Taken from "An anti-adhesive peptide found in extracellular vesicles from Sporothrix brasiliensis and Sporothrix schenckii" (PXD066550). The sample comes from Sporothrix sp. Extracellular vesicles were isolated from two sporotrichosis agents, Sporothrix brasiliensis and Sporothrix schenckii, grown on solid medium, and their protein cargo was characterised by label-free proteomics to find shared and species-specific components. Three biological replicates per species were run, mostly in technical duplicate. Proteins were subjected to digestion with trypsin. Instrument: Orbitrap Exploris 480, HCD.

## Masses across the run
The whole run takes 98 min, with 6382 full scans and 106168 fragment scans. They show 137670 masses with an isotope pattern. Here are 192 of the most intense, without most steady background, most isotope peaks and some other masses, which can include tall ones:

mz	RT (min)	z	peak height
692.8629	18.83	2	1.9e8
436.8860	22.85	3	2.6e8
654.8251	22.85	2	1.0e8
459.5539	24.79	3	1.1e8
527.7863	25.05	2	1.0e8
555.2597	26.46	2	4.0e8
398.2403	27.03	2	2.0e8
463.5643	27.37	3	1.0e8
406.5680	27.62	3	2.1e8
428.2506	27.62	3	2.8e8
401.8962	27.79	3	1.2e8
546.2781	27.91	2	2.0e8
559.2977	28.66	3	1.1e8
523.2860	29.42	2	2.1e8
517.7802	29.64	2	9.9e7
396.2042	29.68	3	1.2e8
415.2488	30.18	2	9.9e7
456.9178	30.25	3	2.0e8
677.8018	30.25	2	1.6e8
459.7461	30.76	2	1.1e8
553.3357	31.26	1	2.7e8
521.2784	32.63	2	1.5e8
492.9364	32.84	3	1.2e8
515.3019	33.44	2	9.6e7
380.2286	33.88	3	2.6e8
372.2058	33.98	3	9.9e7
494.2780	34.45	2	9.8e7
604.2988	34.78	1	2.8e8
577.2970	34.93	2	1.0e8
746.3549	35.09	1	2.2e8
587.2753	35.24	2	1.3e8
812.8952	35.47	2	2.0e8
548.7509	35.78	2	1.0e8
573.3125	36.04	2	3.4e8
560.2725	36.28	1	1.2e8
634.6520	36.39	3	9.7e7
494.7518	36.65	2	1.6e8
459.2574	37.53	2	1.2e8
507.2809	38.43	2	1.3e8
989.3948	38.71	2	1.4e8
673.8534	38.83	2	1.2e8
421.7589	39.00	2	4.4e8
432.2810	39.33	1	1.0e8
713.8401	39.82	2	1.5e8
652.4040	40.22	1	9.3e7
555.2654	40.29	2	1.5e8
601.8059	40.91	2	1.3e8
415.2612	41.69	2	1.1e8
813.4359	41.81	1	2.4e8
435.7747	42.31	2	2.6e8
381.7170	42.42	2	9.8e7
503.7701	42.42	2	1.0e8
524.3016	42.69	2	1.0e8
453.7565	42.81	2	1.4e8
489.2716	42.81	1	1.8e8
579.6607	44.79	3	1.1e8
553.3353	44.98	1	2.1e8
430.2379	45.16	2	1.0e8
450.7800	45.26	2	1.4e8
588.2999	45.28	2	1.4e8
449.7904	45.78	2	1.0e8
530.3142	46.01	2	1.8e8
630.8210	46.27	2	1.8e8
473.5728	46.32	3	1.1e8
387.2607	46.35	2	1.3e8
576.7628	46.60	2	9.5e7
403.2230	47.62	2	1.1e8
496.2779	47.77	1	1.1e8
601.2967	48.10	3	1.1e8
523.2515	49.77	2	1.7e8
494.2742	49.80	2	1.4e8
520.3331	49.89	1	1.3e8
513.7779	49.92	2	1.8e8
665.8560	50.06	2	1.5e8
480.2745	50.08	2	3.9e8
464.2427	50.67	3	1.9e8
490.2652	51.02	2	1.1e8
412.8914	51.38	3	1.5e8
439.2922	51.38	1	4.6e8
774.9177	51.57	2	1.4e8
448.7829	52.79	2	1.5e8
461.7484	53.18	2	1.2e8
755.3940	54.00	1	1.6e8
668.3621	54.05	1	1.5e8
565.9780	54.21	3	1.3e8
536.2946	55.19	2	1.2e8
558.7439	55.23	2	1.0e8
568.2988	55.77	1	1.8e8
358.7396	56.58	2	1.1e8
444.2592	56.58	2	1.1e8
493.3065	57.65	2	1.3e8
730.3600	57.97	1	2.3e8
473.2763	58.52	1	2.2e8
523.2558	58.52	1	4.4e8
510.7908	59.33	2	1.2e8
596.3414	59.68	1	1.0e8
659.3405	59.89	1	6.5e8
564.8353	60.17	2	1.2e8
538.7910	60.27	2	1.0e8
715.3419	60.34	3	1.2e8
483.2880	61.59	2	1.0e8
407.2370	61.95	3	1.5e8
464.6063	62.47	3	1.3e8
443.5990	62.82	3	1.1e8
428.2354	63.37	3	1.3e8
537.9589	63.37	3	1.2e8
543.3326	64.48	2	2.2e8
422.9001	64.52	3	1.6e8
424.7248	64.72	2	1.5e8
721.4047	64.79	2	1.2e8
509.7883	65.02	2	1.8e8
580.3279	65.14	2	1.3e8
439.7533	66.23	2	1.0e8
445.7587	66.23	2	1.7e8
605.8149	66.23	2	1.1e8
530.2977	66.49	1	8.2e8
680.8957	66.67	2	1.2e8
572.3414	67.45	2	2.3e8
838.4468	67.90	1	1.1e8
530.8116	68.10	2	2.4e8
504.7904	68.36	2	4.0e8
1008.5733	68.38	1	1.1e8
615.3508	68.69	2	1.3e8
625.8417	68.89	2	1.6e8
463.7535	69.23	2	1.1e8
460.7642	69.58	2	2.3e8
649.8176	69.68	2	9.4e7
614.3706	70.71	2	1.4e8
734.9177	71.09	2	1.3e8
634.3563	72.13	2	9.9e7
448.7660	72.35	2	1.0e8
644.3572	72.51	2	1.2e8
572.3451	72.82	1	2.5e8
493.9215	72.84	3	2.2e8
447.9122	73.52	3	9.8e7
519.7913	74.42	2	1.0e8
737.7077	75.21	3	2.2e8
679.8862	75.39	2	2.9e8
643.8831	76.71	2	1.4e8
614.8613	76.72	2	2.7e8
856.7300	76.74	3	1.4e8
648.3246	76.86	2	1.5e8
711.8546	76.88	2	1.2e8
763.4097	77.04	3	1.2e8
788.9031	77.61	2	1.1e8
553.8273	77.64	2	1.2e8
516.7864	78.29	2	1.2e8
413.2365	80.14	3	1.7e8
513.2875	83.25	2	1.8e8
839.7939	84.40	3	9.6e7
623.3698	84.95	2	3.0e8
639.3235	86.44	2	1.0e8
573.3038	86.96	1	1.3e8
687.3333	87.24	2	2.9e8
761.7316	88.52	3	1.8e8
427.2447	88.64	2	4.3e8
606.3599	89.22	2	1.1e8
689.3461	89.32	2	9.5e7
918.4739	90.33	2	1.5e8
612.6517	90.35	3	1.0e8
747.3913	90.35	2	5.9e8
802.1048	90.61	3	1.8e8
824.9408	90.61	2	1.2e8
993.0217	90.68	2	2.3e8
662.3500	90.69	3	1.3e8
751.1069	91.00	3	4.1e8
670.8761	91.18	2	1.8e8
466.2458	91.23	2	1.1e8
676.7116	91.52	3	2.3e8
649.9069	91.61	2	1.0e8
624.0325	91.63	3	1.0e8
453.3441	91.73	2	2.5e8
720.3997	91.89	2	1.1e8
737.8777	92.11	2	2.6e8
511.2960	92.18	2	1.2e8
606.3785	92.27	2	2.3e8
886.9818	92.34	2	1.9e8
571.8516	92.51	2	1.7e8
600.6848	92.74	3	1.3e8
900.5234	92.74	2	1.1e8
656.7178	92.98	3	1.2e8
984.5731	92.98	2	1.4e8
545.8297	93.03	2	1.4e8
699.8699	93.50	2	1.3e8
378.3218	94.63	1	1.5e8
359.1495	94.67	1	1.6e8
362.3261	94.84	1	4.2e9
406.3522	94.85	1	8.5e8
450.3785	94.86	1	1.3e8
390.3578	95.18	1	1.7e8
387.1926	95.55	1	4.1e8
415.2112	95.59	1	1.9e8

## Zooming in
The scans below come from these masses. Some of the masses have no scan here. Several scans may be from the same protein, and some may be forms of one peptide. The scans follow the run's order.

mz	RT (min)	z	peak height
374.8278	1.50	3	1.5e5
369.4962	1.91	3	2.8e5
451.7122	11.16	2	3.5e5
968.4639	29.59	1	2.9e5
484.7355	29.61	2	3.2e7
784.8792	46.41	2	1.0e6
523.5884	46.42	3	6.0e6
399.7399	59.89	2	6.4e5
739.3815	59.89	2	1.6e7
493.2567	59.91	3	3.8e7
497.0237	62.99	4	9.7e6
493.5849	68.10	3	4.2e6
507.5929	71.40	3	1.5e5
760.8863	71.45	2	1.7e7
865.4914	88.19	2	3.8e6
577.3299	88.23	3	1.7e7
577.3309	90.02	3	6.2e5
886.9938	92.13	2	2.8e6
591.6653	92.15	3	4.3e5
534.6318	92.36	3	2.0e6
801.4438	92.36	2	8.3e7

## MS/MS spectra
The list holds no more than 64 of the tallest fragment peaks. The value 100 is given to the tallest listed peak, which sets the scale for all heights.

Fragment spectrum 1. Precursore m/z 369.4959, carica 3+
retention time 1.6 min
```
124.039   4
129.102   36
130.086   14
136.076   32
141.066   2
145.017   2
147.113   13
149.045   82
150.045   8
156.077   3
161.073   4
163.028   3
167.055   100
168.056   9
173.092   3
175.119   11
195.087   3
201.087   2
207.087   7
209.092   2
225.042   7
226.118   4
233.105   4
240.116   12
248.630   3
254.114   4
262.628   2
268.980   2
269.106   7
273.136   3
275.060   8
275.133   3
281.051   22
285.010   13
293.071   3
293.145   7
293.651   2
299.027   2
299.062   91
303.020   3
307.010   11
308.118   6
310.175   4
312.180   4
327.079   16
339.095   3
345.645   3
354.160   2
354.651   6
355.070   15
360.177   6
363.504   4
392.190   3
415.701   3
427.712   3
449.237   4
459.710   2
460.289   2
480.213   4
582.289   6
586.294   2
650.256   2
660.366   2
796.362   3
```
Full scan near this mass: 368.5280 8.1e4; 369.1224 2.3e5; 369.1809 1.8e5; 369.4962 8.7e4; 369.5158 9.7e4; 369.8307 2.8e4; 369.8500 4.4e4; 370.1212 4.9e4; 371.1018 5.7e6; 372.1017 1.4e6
Marked peaks: y1 +R at 175.119; y2 +H at 312.180; y3 +H at 449.237; y4 +H at 586.294; y4++ at 293.651; y8++ at 459.710; y8-CH4SO++ at 427.712; a2 at 161.073
Leading candidate: GMAGGM[Oxidation]HHHR
Chance of being right: 90%
Protein: 60S ribosomal protein L28 (RPL28, A0ABP0B2Z8, Sporothrix eucalyptigena)

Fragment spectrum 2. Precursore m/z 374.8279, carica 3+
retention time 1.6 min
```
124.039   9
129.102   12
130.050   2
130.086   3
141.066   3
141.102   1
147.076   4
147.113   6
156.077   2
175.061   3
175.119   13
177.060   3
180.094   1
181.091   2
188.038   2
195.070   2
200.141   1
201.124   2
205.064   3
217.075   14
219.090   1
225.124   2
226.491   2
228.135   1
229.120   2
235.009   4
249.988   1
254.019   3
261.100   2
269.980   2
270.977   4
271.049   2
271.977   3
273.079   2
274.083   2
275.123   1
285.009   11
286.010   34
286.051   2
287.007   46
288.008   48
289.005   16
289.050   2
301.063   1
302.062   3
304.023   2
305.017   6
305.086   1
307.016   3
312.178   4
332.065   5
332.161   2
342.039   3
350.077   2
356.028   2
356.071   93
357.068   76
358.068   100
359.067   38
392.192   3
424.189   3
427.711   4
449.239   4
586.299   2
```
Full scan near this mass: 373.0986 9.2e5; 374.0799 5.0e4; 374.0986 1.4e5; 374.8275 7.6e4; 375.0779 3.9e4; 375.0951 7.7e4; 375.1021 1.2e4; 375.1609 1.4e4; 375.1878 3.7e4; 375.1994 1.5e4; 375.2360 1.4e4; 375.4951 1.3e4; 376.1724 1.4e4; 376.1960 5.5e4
Compared with scan 1, the neutral mass is about 16.00 Da heavier. Shared peaks include scan 1's y1, y2, y3 and y4.
Marked peaks: y1 +R at 175.119; y2 +H at 312.178; y3 +H at 449.239; y3++ at 225.124; y4 +H at 586.299; y7++ +GGM[Oxidation] at 424.189; b2 +GM[Oxidation] at 205.064; y7-CH4SO++ at 392.192; b2-CH4SO at 141.066
Leading candidate: GM[Oxidation]AGGM[Oxidation]HHHR
Chance of being right: 90%
Protein: 60S ribosomal protein L28 (RPL28, A0ABP0B2Z8, Sporothrix eucalyptigena)

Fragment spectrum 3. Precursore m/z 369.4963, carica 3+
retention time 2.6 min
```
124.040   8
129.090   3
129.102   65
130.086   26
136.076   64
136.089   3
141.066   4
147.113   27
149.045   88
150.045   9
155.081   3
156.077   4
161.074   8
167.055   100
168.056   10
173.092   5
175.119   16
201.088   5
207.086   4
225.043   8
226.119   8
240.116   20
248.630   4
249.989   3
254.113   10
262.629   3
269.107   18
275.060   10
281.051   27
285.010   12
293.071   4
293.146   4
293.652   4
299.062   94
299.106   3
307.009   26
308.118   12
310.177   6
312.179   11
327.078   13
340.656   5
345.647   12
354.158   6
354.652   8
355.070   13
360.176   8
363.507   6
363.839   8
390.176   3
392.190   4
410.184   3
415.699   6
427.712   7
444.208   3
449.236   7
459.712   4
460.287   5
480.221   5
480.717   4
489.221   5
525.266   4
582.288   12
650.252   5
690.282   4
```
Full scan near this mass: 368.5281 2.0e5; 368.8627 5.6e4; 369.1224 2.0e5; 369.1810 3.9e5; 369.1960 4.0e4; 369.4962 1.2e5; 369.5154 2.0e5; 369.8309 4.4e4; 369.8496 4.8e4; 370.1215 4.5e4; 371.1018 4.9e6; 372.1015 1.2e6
The same precursor as scan 1. Recurring here: scan 1's y1, y2, y3, y4++ and y8++.
Marked peaks: y1 +R at 175.119; y2 +H at 312.179; y3 +H at 449.236; y4++ +H at 293.652; y8++ at 459.712; y8-CH4SO++ at 427.712; a2 at 161.074
Leading candidate: GMAGGM[Oxidation]HHHR
Chance of being right: 90%
Protein: 60S ribosomal protein L28 (RPL28, A0ABP0B2Z8, Sporothrix eucalyptigena)

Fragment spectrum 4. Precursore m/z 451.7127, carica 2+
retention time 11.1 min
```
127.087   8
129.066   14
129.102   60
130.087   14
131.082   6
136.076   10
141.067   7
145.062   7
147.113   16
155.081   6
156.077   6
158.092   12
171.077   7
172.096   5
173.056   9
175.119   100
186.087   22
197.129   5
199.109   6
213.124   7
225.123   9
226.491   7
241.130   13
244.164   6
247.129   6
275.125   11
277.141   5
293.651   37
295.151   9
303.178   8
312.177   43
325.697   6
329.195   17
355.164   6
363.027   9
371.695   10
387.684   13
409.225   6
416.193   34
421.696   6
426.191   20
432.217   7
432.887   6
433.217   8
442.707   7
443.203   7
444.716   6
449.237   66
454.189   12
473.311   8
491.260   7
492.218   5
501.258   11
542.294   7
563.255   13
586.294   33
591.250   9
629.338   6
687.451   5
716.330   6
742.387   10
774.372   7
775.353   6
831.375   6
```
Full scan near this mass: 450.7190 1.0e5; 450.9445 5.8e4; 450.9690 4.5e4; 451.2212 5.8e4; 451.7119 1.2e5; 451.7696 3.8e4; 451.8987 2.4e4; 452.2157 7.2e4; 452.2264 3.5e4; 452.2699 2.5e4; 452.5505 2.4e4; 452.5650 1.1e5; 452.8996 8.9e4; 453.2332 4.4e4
Compared with scan 1, this peptide measures about 204.06 Da lighter. Recurring here: that scan's y1, y2, y3, y4 and y4++.
Marked peaks: y1 +R at 175.119; y2 +H at 312.177; y3 +H at 449.237; y4 +H at 586.294; y4++ at 293.651; y6 +GM at 774.372; y6++ at 387.684; y7 +G at 831.375; y7++ at 416.193; b2 +AG at 129.066; b3 +G at 186.087; b5 +MH at 454.189; b6 +H at 591.250; y2-NH3 at 295.151; y3-NH3 at 432.217; a3 at 158.092; a5 at 426.191; a6 at 563.255; parent-H2O++ at 442.707; parent-NH3++ at 443.203; int HH-CO at 247.129; int HH at 275.125
Leading candidate: AGGMHHHR
Chance of being right: 99%
Protein: 60S ribosomal protein L28 (RPL28, A0ABP0B2Z8, Sporothrix eucalyptigena)

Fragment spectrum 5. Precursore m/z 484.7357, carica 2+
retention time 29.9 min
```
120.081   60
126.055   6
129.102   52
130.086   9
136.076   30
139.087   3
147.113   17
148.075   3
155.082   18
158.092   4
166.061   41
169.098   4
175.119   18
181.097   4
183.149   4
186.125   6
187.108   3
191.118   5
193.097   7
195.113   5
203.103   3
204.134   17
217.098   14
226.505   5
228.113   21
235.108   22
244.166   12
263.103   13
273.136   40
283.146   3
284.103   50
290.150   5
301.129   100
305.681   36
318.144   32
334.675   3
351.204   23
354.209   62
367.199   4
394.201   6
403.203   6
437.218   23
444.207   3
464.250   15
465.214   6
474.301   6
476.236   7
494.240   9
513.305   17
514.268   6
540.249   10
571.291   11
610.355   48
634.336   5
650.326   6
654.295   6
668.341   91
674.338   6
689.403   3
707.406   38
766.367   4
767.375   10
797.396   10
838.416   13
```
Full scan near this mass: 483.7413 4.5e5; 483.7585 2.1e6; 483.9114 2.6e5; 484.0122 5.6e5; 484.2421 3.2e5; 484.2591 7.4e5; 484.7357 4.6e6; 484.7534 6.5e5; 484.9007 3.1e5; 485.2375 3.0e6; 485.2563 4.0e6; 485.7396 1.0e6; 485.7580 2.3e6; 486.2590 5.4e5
Marked peaks: y1 +K at 147.113; y2 +G at 204.134; y3 +F at 351.204; y4 +Y at 514.268; y5 +G at 571.291; y6 +P at 668.341; y6++ at 334.675; y7++ +H at 403.203; b2 +YH at 301.129; y1-H2O at 129.102; y1-NH3 at 130.086; y2-H2O at 186.125; y2-NH3 at 187.108; a2 at 273.136; int PGY at 318.144; int PGYF at 465.214; immonium F at 120.081; immonium Y at 136.076
Leading candidate: YHPGYFGK
Chance of being right: 99%
Protein: 60S ribosomal protein L28 (RPL28, A0ABP0B2Z8, Sporothrix eucalyptigena)

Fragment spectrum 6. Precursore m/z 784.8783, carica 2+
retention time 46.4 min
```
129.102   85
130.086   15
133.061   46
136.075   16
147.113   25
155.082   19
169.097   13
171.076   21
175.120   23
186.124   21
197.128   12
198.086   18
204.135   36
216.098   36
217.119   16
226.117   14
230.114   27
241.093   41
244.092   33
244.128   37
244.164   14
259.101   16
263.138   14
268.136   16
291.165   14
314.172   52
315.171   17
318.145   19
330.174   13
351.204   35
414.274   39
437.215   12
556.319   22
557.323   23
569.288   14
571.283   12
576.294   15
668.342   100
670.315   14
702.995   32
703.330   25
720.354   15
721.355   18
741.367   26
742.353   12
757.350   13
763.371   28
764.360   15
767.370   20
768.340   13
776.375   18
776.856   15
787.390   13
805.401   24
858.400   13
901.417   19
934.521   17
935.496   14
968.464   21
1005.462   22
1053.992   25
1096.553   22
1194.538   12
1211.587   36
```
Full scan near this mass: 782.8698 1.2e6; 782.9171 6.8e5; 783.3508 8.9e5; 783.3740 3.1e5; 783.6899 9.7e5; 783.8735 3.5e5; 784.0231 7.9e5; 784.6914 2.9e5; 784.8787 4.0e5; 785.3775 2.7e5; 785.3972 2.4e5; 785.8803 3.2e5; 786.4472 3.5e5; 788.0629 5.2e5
Against scan 5, the neutral mass is about 600.29 Da heavier. Shared peaks include scan 5's y1, y2, y3, y5 and y6. Shifted by that mass: scan 5's b2 to 901.417 (b7 here).
Marked peaks: y1 +K at 147.113; y2 +G at 204.135; y3 +F at 351.204; y5 +GY at 571.283; y6 +P at 668.342; y7 +H at 805.401; y8 +Y at 968.464; y9 +K at 1096.553; y10 +D at 1211.587; b2 +[Carbamyl]-TN at 259.101; b6 at 764.360; b7 +H at 901.417; y1-H2O at 129.102; y1-NH3 at 130.086; y2-H2O at 186.124; b2-H2O at 241.093; a3 at 330.174; int PGY at 318.145; immonium Y at 136.075
Leading candidate: [Carbamyl]-TNVDKYHPGYFGK
Chance of being right: 85%
Next best: something unlisted (prob. 15%)
Protein: 60S ribosomal protein L28 (RPL28, A0ABP0B2Z8, Sporothrix eucalyptigena)

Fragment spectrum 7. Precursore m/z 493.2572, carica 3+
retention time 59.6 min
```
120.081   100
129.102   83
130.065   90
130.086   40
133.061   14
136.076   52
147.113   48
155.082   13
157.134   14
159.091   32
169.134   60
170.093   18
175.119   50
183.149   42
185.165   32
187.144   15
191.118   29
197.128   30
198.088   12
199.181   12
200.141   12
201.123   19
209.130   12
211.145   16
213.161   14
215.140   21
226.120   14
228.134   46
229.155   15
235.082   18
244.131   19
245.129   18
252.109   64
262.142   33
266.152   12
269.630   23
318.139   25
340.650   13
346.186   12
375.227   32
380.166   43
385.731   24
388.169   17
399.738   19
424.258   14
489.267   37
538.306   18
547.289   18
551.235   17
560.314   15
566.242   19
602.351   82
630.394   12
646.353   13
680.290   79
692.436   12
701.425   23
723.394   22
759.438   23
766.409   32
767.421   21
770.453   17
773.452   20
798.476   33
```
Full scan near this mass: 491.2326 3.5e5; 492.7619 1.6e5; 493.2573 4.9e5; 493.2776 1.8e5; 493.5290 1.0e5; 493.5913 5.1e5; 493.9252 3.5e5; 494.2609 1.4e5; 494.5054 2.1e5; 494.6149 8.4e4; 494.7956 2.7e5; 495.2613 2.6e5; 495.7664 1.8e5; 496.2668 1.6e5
Marked peaks: y1 +K at 147.113; y2 +D at 262.142; y3 +L at 375.227; y4 +N at 489.267; y5 +I at 602.351; y6 +V at 701.425; y7 +P at 798.476; y7++ at 399.738; b2 +NH at 252.109; b3 +Q at 380.166; b4 +W at 566.242; b5 +N at 680.290; b5++ at 340.650; y1-H2O at 129.102; y1-NH3 at 130.086; y2-H2O at 244.131; b2-NH3 at 235.082; int NPVI at 424.258; immonium W at 159.091
Leading candidate: NHQWNPVINLDK
Chance of being right: 99%
Protein: 60S ribosomal protein L28 (RPL28, A0ABP0B2Z8, Sporothrix eucalyptigena)

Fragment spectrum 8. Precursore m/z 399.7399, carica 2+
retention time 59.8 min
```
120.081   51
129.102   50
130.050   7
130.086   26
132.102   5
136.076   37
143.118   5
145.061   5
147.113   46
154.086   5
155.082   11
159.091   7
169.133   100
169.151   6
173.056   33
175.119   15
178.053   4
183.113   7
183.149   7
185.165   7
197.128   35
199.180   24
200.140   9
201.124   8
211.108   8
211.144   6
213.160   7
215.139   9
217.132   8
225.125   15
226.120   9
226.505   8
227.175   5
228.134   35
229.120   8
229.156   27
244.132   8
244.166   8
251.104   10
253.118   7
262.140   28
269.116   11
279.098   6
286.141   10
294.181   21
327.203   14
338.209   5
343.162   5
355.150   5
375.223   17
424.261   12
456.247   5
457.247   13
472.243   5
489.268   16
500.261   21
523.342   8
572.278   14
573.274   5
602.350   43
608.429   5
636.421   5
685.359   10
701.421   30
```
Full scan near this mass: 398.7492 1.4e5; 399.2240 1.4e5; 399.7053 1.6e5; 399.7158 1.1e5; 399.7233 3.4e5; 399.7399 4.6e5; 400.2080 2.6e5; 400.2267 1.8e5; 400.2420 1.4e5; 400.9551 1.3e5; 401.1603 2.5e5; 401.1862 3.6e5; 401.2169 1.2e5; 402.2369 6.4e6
Against scan 7, the neutral mass is about 679.28 Da lighter. The two peak together, so the shorter may have broken off the longer in the ion source. The peaks in common include that scan's y1, y2, y3, y4, y5 and y6.
Marked peaks: y1 +K at 147.113; y2 +D at 262.140; y3 +L at 375.223; y4 +N at 489.268; y5 +I at 602.350; y6 +V at 701.421; b2 +PV at 197.128; b4 +IN at 424.261; y1-H2O at 129.102; y1-NH3 at 130.086; y2-H2O at 244.132; y4-NH3 at 472.243; a2 at 169.133; int VIN at 327.203; int NLD at 343.162; int INLD at 456.247
Leading candidate: PVINLDK
Chance of being right: 99%
Protein: 60S ribosomal protein L28 (RPL28, A0ABP0B2Z8, Sporothrix eucalyptigena)

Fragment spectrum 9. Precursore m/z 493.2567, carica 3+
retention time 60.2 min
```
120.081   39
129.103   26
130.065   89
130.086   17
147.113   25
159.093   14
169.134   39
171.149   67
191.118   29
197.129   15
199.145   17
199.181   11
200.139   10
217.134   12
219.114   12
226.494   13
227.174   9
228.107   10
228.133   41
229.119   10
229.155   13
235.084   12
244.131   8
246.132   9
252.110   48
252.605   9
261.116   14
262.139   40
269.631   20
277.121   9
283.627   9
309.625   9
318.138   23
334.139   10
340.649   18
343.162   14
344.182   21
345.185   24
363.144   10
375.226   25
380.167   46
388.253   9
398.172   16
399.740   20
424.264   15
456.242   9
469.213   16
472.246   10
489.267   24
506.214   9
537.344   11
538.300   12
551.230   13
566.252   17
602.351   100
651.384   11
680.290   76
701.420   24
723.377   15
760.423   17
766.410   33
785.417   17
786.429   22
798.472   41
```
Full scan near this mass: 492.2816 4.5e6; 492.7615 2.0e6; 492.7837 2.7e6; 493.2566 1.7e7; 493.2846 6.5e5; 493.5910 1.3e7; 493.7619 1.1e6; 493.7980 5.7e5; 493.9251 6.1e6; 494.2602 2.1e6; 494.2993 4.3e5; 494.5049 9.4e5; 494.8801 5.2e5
Same precursor as scan 7. The peaks in common include scan 7's y1, y2, y3, y4, y5, y6, y7 and y7++.
Marked peaks: y1 +K at 147.113; y2 +D at 262.139; y3 +L at 375.226; y4 +N at 489.267; y5 +I at 602.351; y6 +V at 701.420; y7 +P at 798.472; y7++ at 399.740; b2 +NH at 252.110; b3 +Q at 380.167; b4 +W at 566.252; b4++ at 283.627; b5 +N at 680.290; b5++ at 340.649; y1-H2O at 129.103; y1-NH3 at 130.086; y2-H2O at 244.131; b2-NH3 at 235.084; b3-NH3 at 363.144; int PV-CO at 169.134; int PV at 197.129; int IN-CO at 200.139; int IN at 228.133; int LD at 229.119; int NLD at 343.162; int INLD at 456.242; immonium W at 159.093
Leading candidate: NHQWNPVINLDK
Chance of being right: 99%
Protein: 60S ribosomal protein L28 (RPL28, A0ABP0B2Z8, Sporothrix eucalyptigena)

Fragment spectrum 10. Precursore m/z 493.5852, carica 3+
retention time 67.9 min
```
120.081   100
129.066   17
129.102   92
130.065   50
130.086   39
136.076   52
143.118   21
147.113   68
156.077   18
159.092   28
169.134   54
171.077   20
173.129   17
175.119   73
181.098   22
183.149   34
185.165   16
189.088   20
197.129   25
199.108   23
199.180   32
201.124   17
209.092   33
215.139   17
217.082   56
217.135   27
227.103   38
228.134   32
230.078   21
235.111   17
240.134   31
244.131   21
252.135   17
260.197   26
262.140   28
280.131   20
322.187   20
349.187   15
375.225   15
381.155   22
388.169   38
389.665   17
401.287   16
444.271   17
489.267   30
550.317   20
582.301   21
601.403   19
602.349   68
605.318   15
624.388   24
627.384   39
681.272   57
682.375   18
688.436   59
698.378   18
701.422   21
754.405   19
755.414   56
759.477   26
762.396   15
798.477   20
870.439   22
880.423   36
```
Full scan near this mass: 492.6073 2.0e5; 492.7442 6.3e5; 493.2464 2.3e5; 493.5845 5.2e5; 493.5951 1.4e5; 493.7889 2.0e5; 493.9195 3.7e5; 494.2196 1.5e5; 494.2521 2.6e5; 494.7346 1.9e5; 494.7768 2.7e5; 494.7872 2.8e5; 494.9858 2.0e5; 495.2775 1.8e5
Against scan 7, this peptide measures about 0.98 Da heavier. The peaks in common include scan 7's y1, y2, y3, y4, y5, y6 and y7. Shifted by that mass: scan 7's b3 to 381.155, b5 to 681.272.
Marked peaks: y1 +K at 147.113; y2 +D at 262.140; y3 +L at 375.225; y4 +N at 489.267; y5 +I at 602.349; y6 +V at 701.422; y7 +P at 798.477; b3 +N[Deamidated]HQ at 381.155; b5 +WN at 681.272; b6++ +P at 389.665; y1-H2O at 129.102; y1-NH3 at 130.086; y2-H2O at 244.131; y10-NH3++ at 605.318; immonium W at 159.092
Leading candidate: N[Deamidated]HQWNPVINLDK
Chance of being right: 80%
Next best: NHQ[Deamidated]WNPVINLDK (prob. 15%)
Protein: 60S ribosomal protein L28 (RPL28, A0ABP0B2Z8, Sporothrix eucalyptigena)

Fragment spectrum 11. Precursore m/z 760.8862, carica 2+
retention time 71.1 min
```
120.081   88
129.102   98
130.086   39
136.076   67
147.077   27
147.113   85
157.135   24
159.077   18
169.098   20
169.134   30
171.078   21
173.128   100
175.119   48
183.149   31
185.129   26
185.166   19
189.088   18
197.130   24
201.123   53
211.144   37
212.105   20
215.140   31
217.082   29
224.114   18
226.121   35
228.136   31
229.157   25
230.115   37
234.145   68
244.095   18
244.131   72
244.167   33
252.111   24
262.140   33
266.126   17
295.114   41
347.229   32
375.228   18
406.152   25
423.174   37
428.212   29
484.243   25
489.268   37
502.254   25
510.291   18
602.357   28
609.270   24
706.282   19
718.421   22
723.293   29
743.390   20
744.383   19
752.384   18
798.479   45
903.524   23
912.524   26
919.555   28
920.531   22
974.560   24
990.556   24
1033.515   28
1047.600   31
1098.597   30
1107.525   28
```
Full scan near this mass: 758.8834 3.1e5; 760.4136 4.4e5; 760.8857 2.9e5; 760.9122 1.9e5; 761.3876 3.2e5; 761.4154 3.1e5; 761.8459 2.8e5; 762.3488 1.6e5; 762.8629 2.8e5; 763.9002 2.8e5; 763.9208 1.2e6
Compared with scan 7, this peptide measures about 43.01 Da heavier. The peaks in common include scan 7's y1, y2, y3, y4, y5 and y7. Shifted by that mass: that scan's b2 to 295.114, b3 to 423.174, b5 to 723.293.
Marked peaks: y1 +K at 147.113; y2 +D at 262.140; y3 +L at 375.228; y4 +N at 489.268; y5 +I at 602.357; y7 +PV at 798.479; y8 +N at 912.524; y9 +W at 1098.597; b2 +[Carbamyl]-NH at 295.114; b3 +Q at 423.174; b5 +WN at 723.293; y1-H2O at 129.102; y1-NH3 at 130.086; y2-H2O at 244.131; b3-NH3 at 406.152; b5-NH3 at 706.282; parent-NH3++ at 752.384
Leading candidate: [Carbamyl]-NHQWNPVINLDK
Chance of being right: 85%
Next best: something unlisted (prob. 15%)
Protein: 60S ribosomal protein L28 (RPL28, A0ABP0B2Z8, Sporothrix eucalyptigena)

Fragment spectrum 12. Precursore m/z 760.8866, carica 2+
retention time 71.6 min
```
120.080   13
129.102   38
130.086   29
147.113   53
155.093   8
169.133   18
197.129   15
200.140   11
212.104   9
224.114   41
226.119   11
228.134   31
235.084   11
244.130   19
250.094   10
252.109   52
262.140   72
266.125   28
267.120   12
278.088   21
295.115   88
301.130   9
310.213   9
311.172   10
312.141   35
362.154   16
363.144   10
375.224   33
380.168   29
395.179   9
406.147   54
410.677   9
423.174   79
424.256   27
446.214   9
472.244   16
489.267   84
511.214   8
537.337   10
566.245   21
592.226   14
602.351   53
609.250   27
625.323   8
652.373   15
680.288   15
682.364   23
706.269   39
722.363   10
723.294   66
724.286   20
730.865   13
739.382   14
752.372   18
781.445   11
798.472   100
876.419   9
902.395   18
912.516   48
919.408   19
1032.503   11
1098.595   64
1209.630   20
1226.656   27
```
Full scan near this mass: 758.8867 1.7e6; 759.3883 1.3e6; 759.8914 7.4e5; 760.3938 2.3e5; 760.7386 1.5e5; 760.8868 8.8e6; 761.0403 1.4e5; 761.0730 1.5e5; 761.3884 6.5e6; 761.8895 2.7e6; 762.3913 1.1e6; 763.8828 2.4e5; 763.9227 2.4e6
The same precursor as scan 11. The peaks in common include that scan's y1, y2, y3, y4, y5, y7, y8 and y9.
Marked peaks: y1 +K at 147.113; y2 +D at 262.140; y3 +L at 375.224; y4 +N at 489.267; y5 +I at 602.351; y7 +PV at 798.472; y8 +N at 912.516; y9 +W at 1098.595; y10 +Q at 1226.656; y11++ +H at 682.364; b2 +[Carbamyl]-NH at 295.115; b3 +Q at 423.174; b4 +W at 609.250; b5 +N at 723.294; b6++ +P at 410.677; b8 +VI at 1032.503; y1-H2O at 129.102; y1-NH3 at 130.086; y2-H2O at 244.130; y4-NH3 at 472.244; y7-NH3 at 781.445; y10-NH3 at 1209.630; b2-NH3 at 278.088; b3-NH3 at 406.147; b4-NH3 at 592.226; b5-NH3 at 706.269; b7-NH3 at 902.395; a2 at 267.120; a3 at 395.179; parent-NH3++ at 752.372; int PV-CO at 169.133; int PV at 197.129; int IN-CO at 200.140; int NP at 212.104; int IN at 228.134; int HQ at 266.125; int WN at 301.130; int PVI at 310.213; int NPV at 311.172; int NPVI at 424.256; int PVINL at 537.337; int HQWN at 566.245
Leading candidate: [Carbamyl]-NHQWNPVINLDK
Chance of being right: 85%
Next best: something unlisted (prob. 15%)
Protein: 60S ribosomal protein L28 (RPL28, A0ABP0B2Z8, Sporothrix eucalyptigena)

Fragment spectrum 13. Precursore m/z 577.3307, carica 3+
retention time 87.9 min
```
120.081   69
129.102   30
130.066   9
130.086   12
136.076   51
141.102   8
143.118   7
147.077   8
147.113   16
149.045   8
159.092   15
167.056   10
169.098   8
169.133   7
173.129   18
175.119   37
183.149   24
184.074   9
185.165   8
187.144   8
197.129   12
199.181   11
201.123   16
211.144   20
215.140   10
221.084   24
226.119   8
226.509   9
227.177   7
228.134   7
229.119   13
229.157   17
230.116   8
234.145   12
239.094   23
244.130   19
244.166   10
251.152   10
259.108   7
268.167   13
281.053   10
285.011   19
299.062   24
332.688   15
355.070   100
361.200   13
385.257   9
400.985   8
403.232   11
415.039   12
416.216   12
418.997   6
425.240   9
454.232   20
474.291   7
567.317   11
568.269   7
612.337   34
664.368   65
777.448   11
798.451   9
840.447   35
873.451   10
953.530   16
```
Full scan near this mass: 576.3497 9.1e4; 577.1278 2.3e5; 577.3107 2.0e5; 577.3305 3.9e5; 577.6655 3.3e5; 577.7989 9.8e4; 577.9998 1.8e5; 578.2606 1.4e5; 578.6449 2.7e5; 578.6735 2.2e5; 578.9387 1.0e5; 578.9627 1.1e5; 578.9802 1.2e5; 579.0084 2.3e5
Marked peaks: y1 +K at 147.113; y2 +S at 234.145; y4 +GY at 454.232; y5 +L at 567.317; y6 +P at 664.368; y6++ at 332.688; y7 +L at 777.448; b2 +KD at 244.130; b4 +TA at 416.216; b6 +PV at 612.337; b8 +ID at 840.447; b9 +L at 953.530; y1-H2O at 129.102; y1-NH3 at 130.086; b2-H2O at 226.119; int APV at 268.167; int PVID at 425.240; immonium Y at 136.076
Leading candidate: KDTAPVIDLLPLGYSK
Chance of being right: 99%
Protein: 60S ribosomal protein L28 (RPL28, A0ABP0B2Z8, Sporothrix eucalyptigena)

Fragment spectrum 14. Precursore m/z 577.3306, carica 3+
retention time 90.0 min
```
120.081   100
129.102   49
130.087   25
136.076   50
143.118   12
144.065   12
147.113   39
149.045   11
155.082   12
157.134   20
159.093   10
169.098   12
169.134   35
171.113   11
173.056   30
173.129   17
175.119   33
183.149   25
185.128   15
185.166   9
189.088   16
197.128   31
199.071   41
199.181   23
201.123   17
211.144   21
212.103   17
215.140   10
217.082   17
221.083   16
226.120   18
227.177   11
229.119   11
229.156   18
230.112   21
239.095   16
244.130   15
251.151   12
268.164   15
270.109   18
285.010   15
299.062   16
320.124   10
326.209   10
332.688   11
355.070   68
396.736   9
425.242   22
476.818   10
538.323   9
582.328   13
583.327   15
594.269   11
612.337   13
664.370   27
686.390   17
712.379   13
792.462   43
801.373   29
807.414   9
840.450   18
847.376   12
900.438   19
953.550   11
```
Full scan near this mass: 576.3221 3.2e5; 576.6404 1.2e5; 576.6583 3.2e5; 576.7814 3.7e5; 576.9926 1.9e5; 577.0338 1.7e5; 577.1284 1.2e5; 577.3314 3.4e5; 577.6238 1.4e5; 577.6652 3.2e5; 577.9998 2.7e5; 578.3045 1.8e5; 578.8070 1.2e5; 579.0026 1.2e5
Same precursor as scan 13, but 2 min later. Recurring here: that scan's b2, b6, b8, y1, y6 and y6++.
Marked peaks: y1 +K at 147.113; y6 at 664.370; y6++ at 332.688; b2 +KD at 244.130; b6 at 612.337; b8 +ID at 840.450; y1-H2O at 129.102; y1-NH3 at 130.087; b2-H2O at 226.120; immonium Y at 136.076
Leading candidate: KDTAPVIDLLPLGYSK
Chance of being right: 90%
Protein: 60S ribosomal protein L28 (RPL28, A0ABP0B2Z8, Sporothrix eucalyptigena)

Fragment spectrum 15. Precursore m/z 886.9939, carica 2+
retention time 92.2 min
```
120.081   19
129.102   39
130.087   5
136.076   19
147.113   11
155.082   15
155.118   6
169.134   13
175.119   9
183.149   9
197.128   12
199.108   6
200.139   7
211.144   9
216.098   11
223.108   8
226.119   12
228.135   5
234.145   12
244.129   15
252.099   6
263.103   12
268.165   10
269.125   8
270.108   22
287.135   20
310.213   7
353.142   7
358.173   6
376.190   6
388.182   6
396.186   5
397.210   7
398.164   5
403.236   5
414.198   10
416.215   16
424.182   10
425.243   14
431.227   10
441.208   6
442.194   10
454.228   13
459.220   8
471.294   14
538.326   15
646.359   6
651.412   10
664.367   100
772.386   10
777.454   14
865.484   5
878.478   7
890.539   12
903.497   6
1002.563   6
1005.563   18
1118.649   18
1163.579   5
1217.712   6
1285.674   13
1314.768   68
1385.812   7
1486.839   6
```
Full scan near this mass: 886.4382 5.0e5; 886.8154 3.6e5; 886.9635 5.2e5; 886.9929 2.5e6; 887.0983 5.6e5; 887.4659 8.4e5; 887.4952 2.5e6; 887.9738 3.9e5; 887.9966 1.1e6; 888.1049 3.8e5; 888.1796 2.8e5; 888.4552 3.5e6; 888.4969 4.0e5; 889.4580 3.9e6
Relative to scan 13, the neutral mass is about 43.00 Da heavier. The peaks in common include that scan's y1, y2, y4, y6 and y7. Moved by the same mass: that scan's b2 to 287.135, b4 to 459.220.
Marked peaks: y1 +K at 147.113; y2 +S at 234.145; y3 +Y at 397.210; y4 +G at 454.228; y6 +PL at 664.367; y7 +L at 777.454; y8 +L at 890.539; y9 +D at 1005.563; y10 +I at 1118.649; y11 +V at 1217.712; y12 +P at 1314.768; y13 +A at 1385.812; y14 +T at 1486.839; b2 +[Carbamyl]-KD at 287.135; b3 +T at 388.182; b4 +A at 459.220; y1-H2O at 129.102; y1-NH3 at 130.087; y6-H2O at 646.359; b2-H2O at 269.125; b2-NH3 at 270.108; b4-H2O at 441.208; b4-NH3 at 442.194; a4 at 431.227; parent-NH3++ at 878.478; int PV-CO at 169.134; int LP-CO at 183.149; int PV at 197.128; int LP at 211.144; int APV at 268.165; int PVI at 310.213; int PVID at 425.243; int PVIDL at 538.326; int PVIDLL at 651.412; immonium Y at 136.076
Leading candidate: [Carbamyl]-KDTAPVIDLLPLGYSK
Chance of being right: 85%
Next best: something unlisted (prob. 15%)
Protein: 60S ribosomal protein L28 (RPL28, A0ABP0B2Z8, Sporothrix eucalyptigena)

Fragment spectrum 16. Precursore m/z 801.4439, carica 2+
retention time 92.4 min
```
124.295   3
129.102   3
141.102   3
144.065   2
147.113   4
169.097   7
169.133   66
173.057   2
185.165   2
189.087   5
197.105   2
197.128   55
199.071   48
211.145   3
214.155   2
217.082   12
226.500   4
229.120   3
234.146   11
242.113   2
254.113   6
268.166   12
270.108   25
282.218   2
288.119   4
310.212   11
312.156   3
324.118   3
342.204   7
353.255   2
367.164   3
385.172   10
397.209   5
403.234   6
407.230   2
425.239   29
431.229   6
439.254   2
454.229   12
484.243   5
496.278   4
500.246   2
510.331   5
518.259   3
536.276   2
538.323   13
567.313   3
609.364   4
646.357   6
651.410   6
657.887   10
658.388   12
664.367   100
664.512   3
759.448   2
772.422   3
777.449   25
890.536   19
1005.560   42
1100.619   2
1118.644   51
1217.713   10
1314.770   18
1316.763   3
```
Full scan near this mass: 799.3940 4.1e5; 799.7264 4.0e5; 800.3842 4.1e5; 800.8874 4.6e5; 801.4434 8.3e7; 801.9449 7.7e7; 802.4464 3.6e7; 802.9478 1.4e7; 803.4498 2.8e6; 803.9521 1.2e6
Against scan 14, this peptide measures about 128.10 Da lighter. Shared peaks include that scan's y1 and y6. Shifted by that mass: scan 14's b6 to 484.243 (b5 here).
Marked peaks: y1 +K at 147.113; y2 +S at 234.146; y3 +Y at 397.209; y4 +G at 454.229; y5 +L at 567.313; y6 +P at 664.367; y7 +L at 777.449; y8 +L at 890.536; y9 +D at 1005.560; y10 +I at 1118.644; y11 +V at 1217.713; y11++ at 609.364; y12 +P at 1314.770; y12++ at 657.887; b2 +DT at 217.082; b3 +A at 288.119; b4 +P at 385.172; b5 +V at 484.243; y1-H2O at 129.102; y6-H2O at 646.357; y7-H2O at 759.448; b2-H2O at 199.071; b3-H2O at 270.108; b4-H2O at 367.164; a2 at 189.087; int AP-CO at 141.102; int AP at 169.097; int PV-CO at 169.133; int PV at 197.128; int LP at 211.145; int ID at 229.120; int APV at 268.166; int PVI at 310.212; int IDL at 342.204; int PVID at 425.239; int PLGY at 431.229; int DLLP at 439.254; int PLGYS at 518.259; int PVIDL at 538.323; int PVIDLL at 651.410; y12++ isotope at 658.388
Leading candidate: DTAPVIDLLPLGYSK
Chance of being right: 99%
Protein: 60S ribosomal protein L28 (RPL28, A0ABP0B2Z8, Sporothrix eucalyptigena)

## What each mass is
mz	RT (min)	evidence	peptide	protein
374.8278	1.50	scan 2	GM[Oxidation]AGGM[Oxidation]HHHR	RPL28
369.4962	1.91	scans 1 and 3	GMAGGM[Oxidation]HHHR	RPL28
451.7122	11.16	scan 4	AGGMHHHR	RPL28
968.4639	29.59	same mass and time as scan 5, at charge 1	YHPGYFGK	RPL28
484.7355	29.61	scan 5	YHPGYFGK	RPL28
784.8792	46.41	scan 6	[Carbamyl]-TNVDKYHPGYFGK	RPL28
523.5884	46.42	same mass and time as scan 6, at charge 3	[Carbamyl]-TNVDKYHPGYFGK	RPL28
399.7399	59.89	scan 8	PVINLDK	RPL28
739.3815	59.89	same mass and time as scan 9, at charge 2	NHQWNPVINLDK	RPL28
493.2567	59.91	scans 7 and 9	NHQWNPVINLDK	RPL28
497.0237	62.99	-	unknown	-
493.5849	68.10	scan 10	N[Deamidated]HQWNPVINLDK (site uncertain)	RPL28
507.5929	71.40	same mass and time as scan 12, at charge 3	[Carbamyl]-NHQWNPVINLDK	RPL28
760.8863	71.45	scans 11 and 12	[Carbamyl]-NHQWNPVINLDK	RPL28
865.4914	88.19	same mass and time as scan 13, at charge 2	KDTAPVIDLLPLGYSK	RPL28
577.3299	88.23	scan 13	KDTAPVIDLLPLGYSK	RPL28
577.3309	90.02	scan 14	KDTAPVIDLLPLGYSK	RPL28
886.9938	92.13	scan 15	[Carbamyl]-KDTAPVIDLLPLGYSK	RPL28
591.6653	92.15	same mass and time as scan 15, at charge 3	[Carbamyl]-KDTAPVIDLLPLGYSK	RPL28
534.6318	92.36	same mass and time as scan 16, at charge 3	DTAPVIDLLPLGYSK	RPL28
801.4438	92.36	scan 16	DTAPVIDLLPLGYSK	RPL28

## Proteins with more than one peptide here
- Scans 1, 2, 3, 4, 5, 6, 7, 8, 9, 10, 11, 12, 13, 14, 15 and 16: 8 peptides of 60S ribosomal protein L28 (RPL28, A0ABP0B2Z8, Sporothrix eucalyptigena). These scans cover residues 33-55, 66-77 and 96-111 of its 149 residues.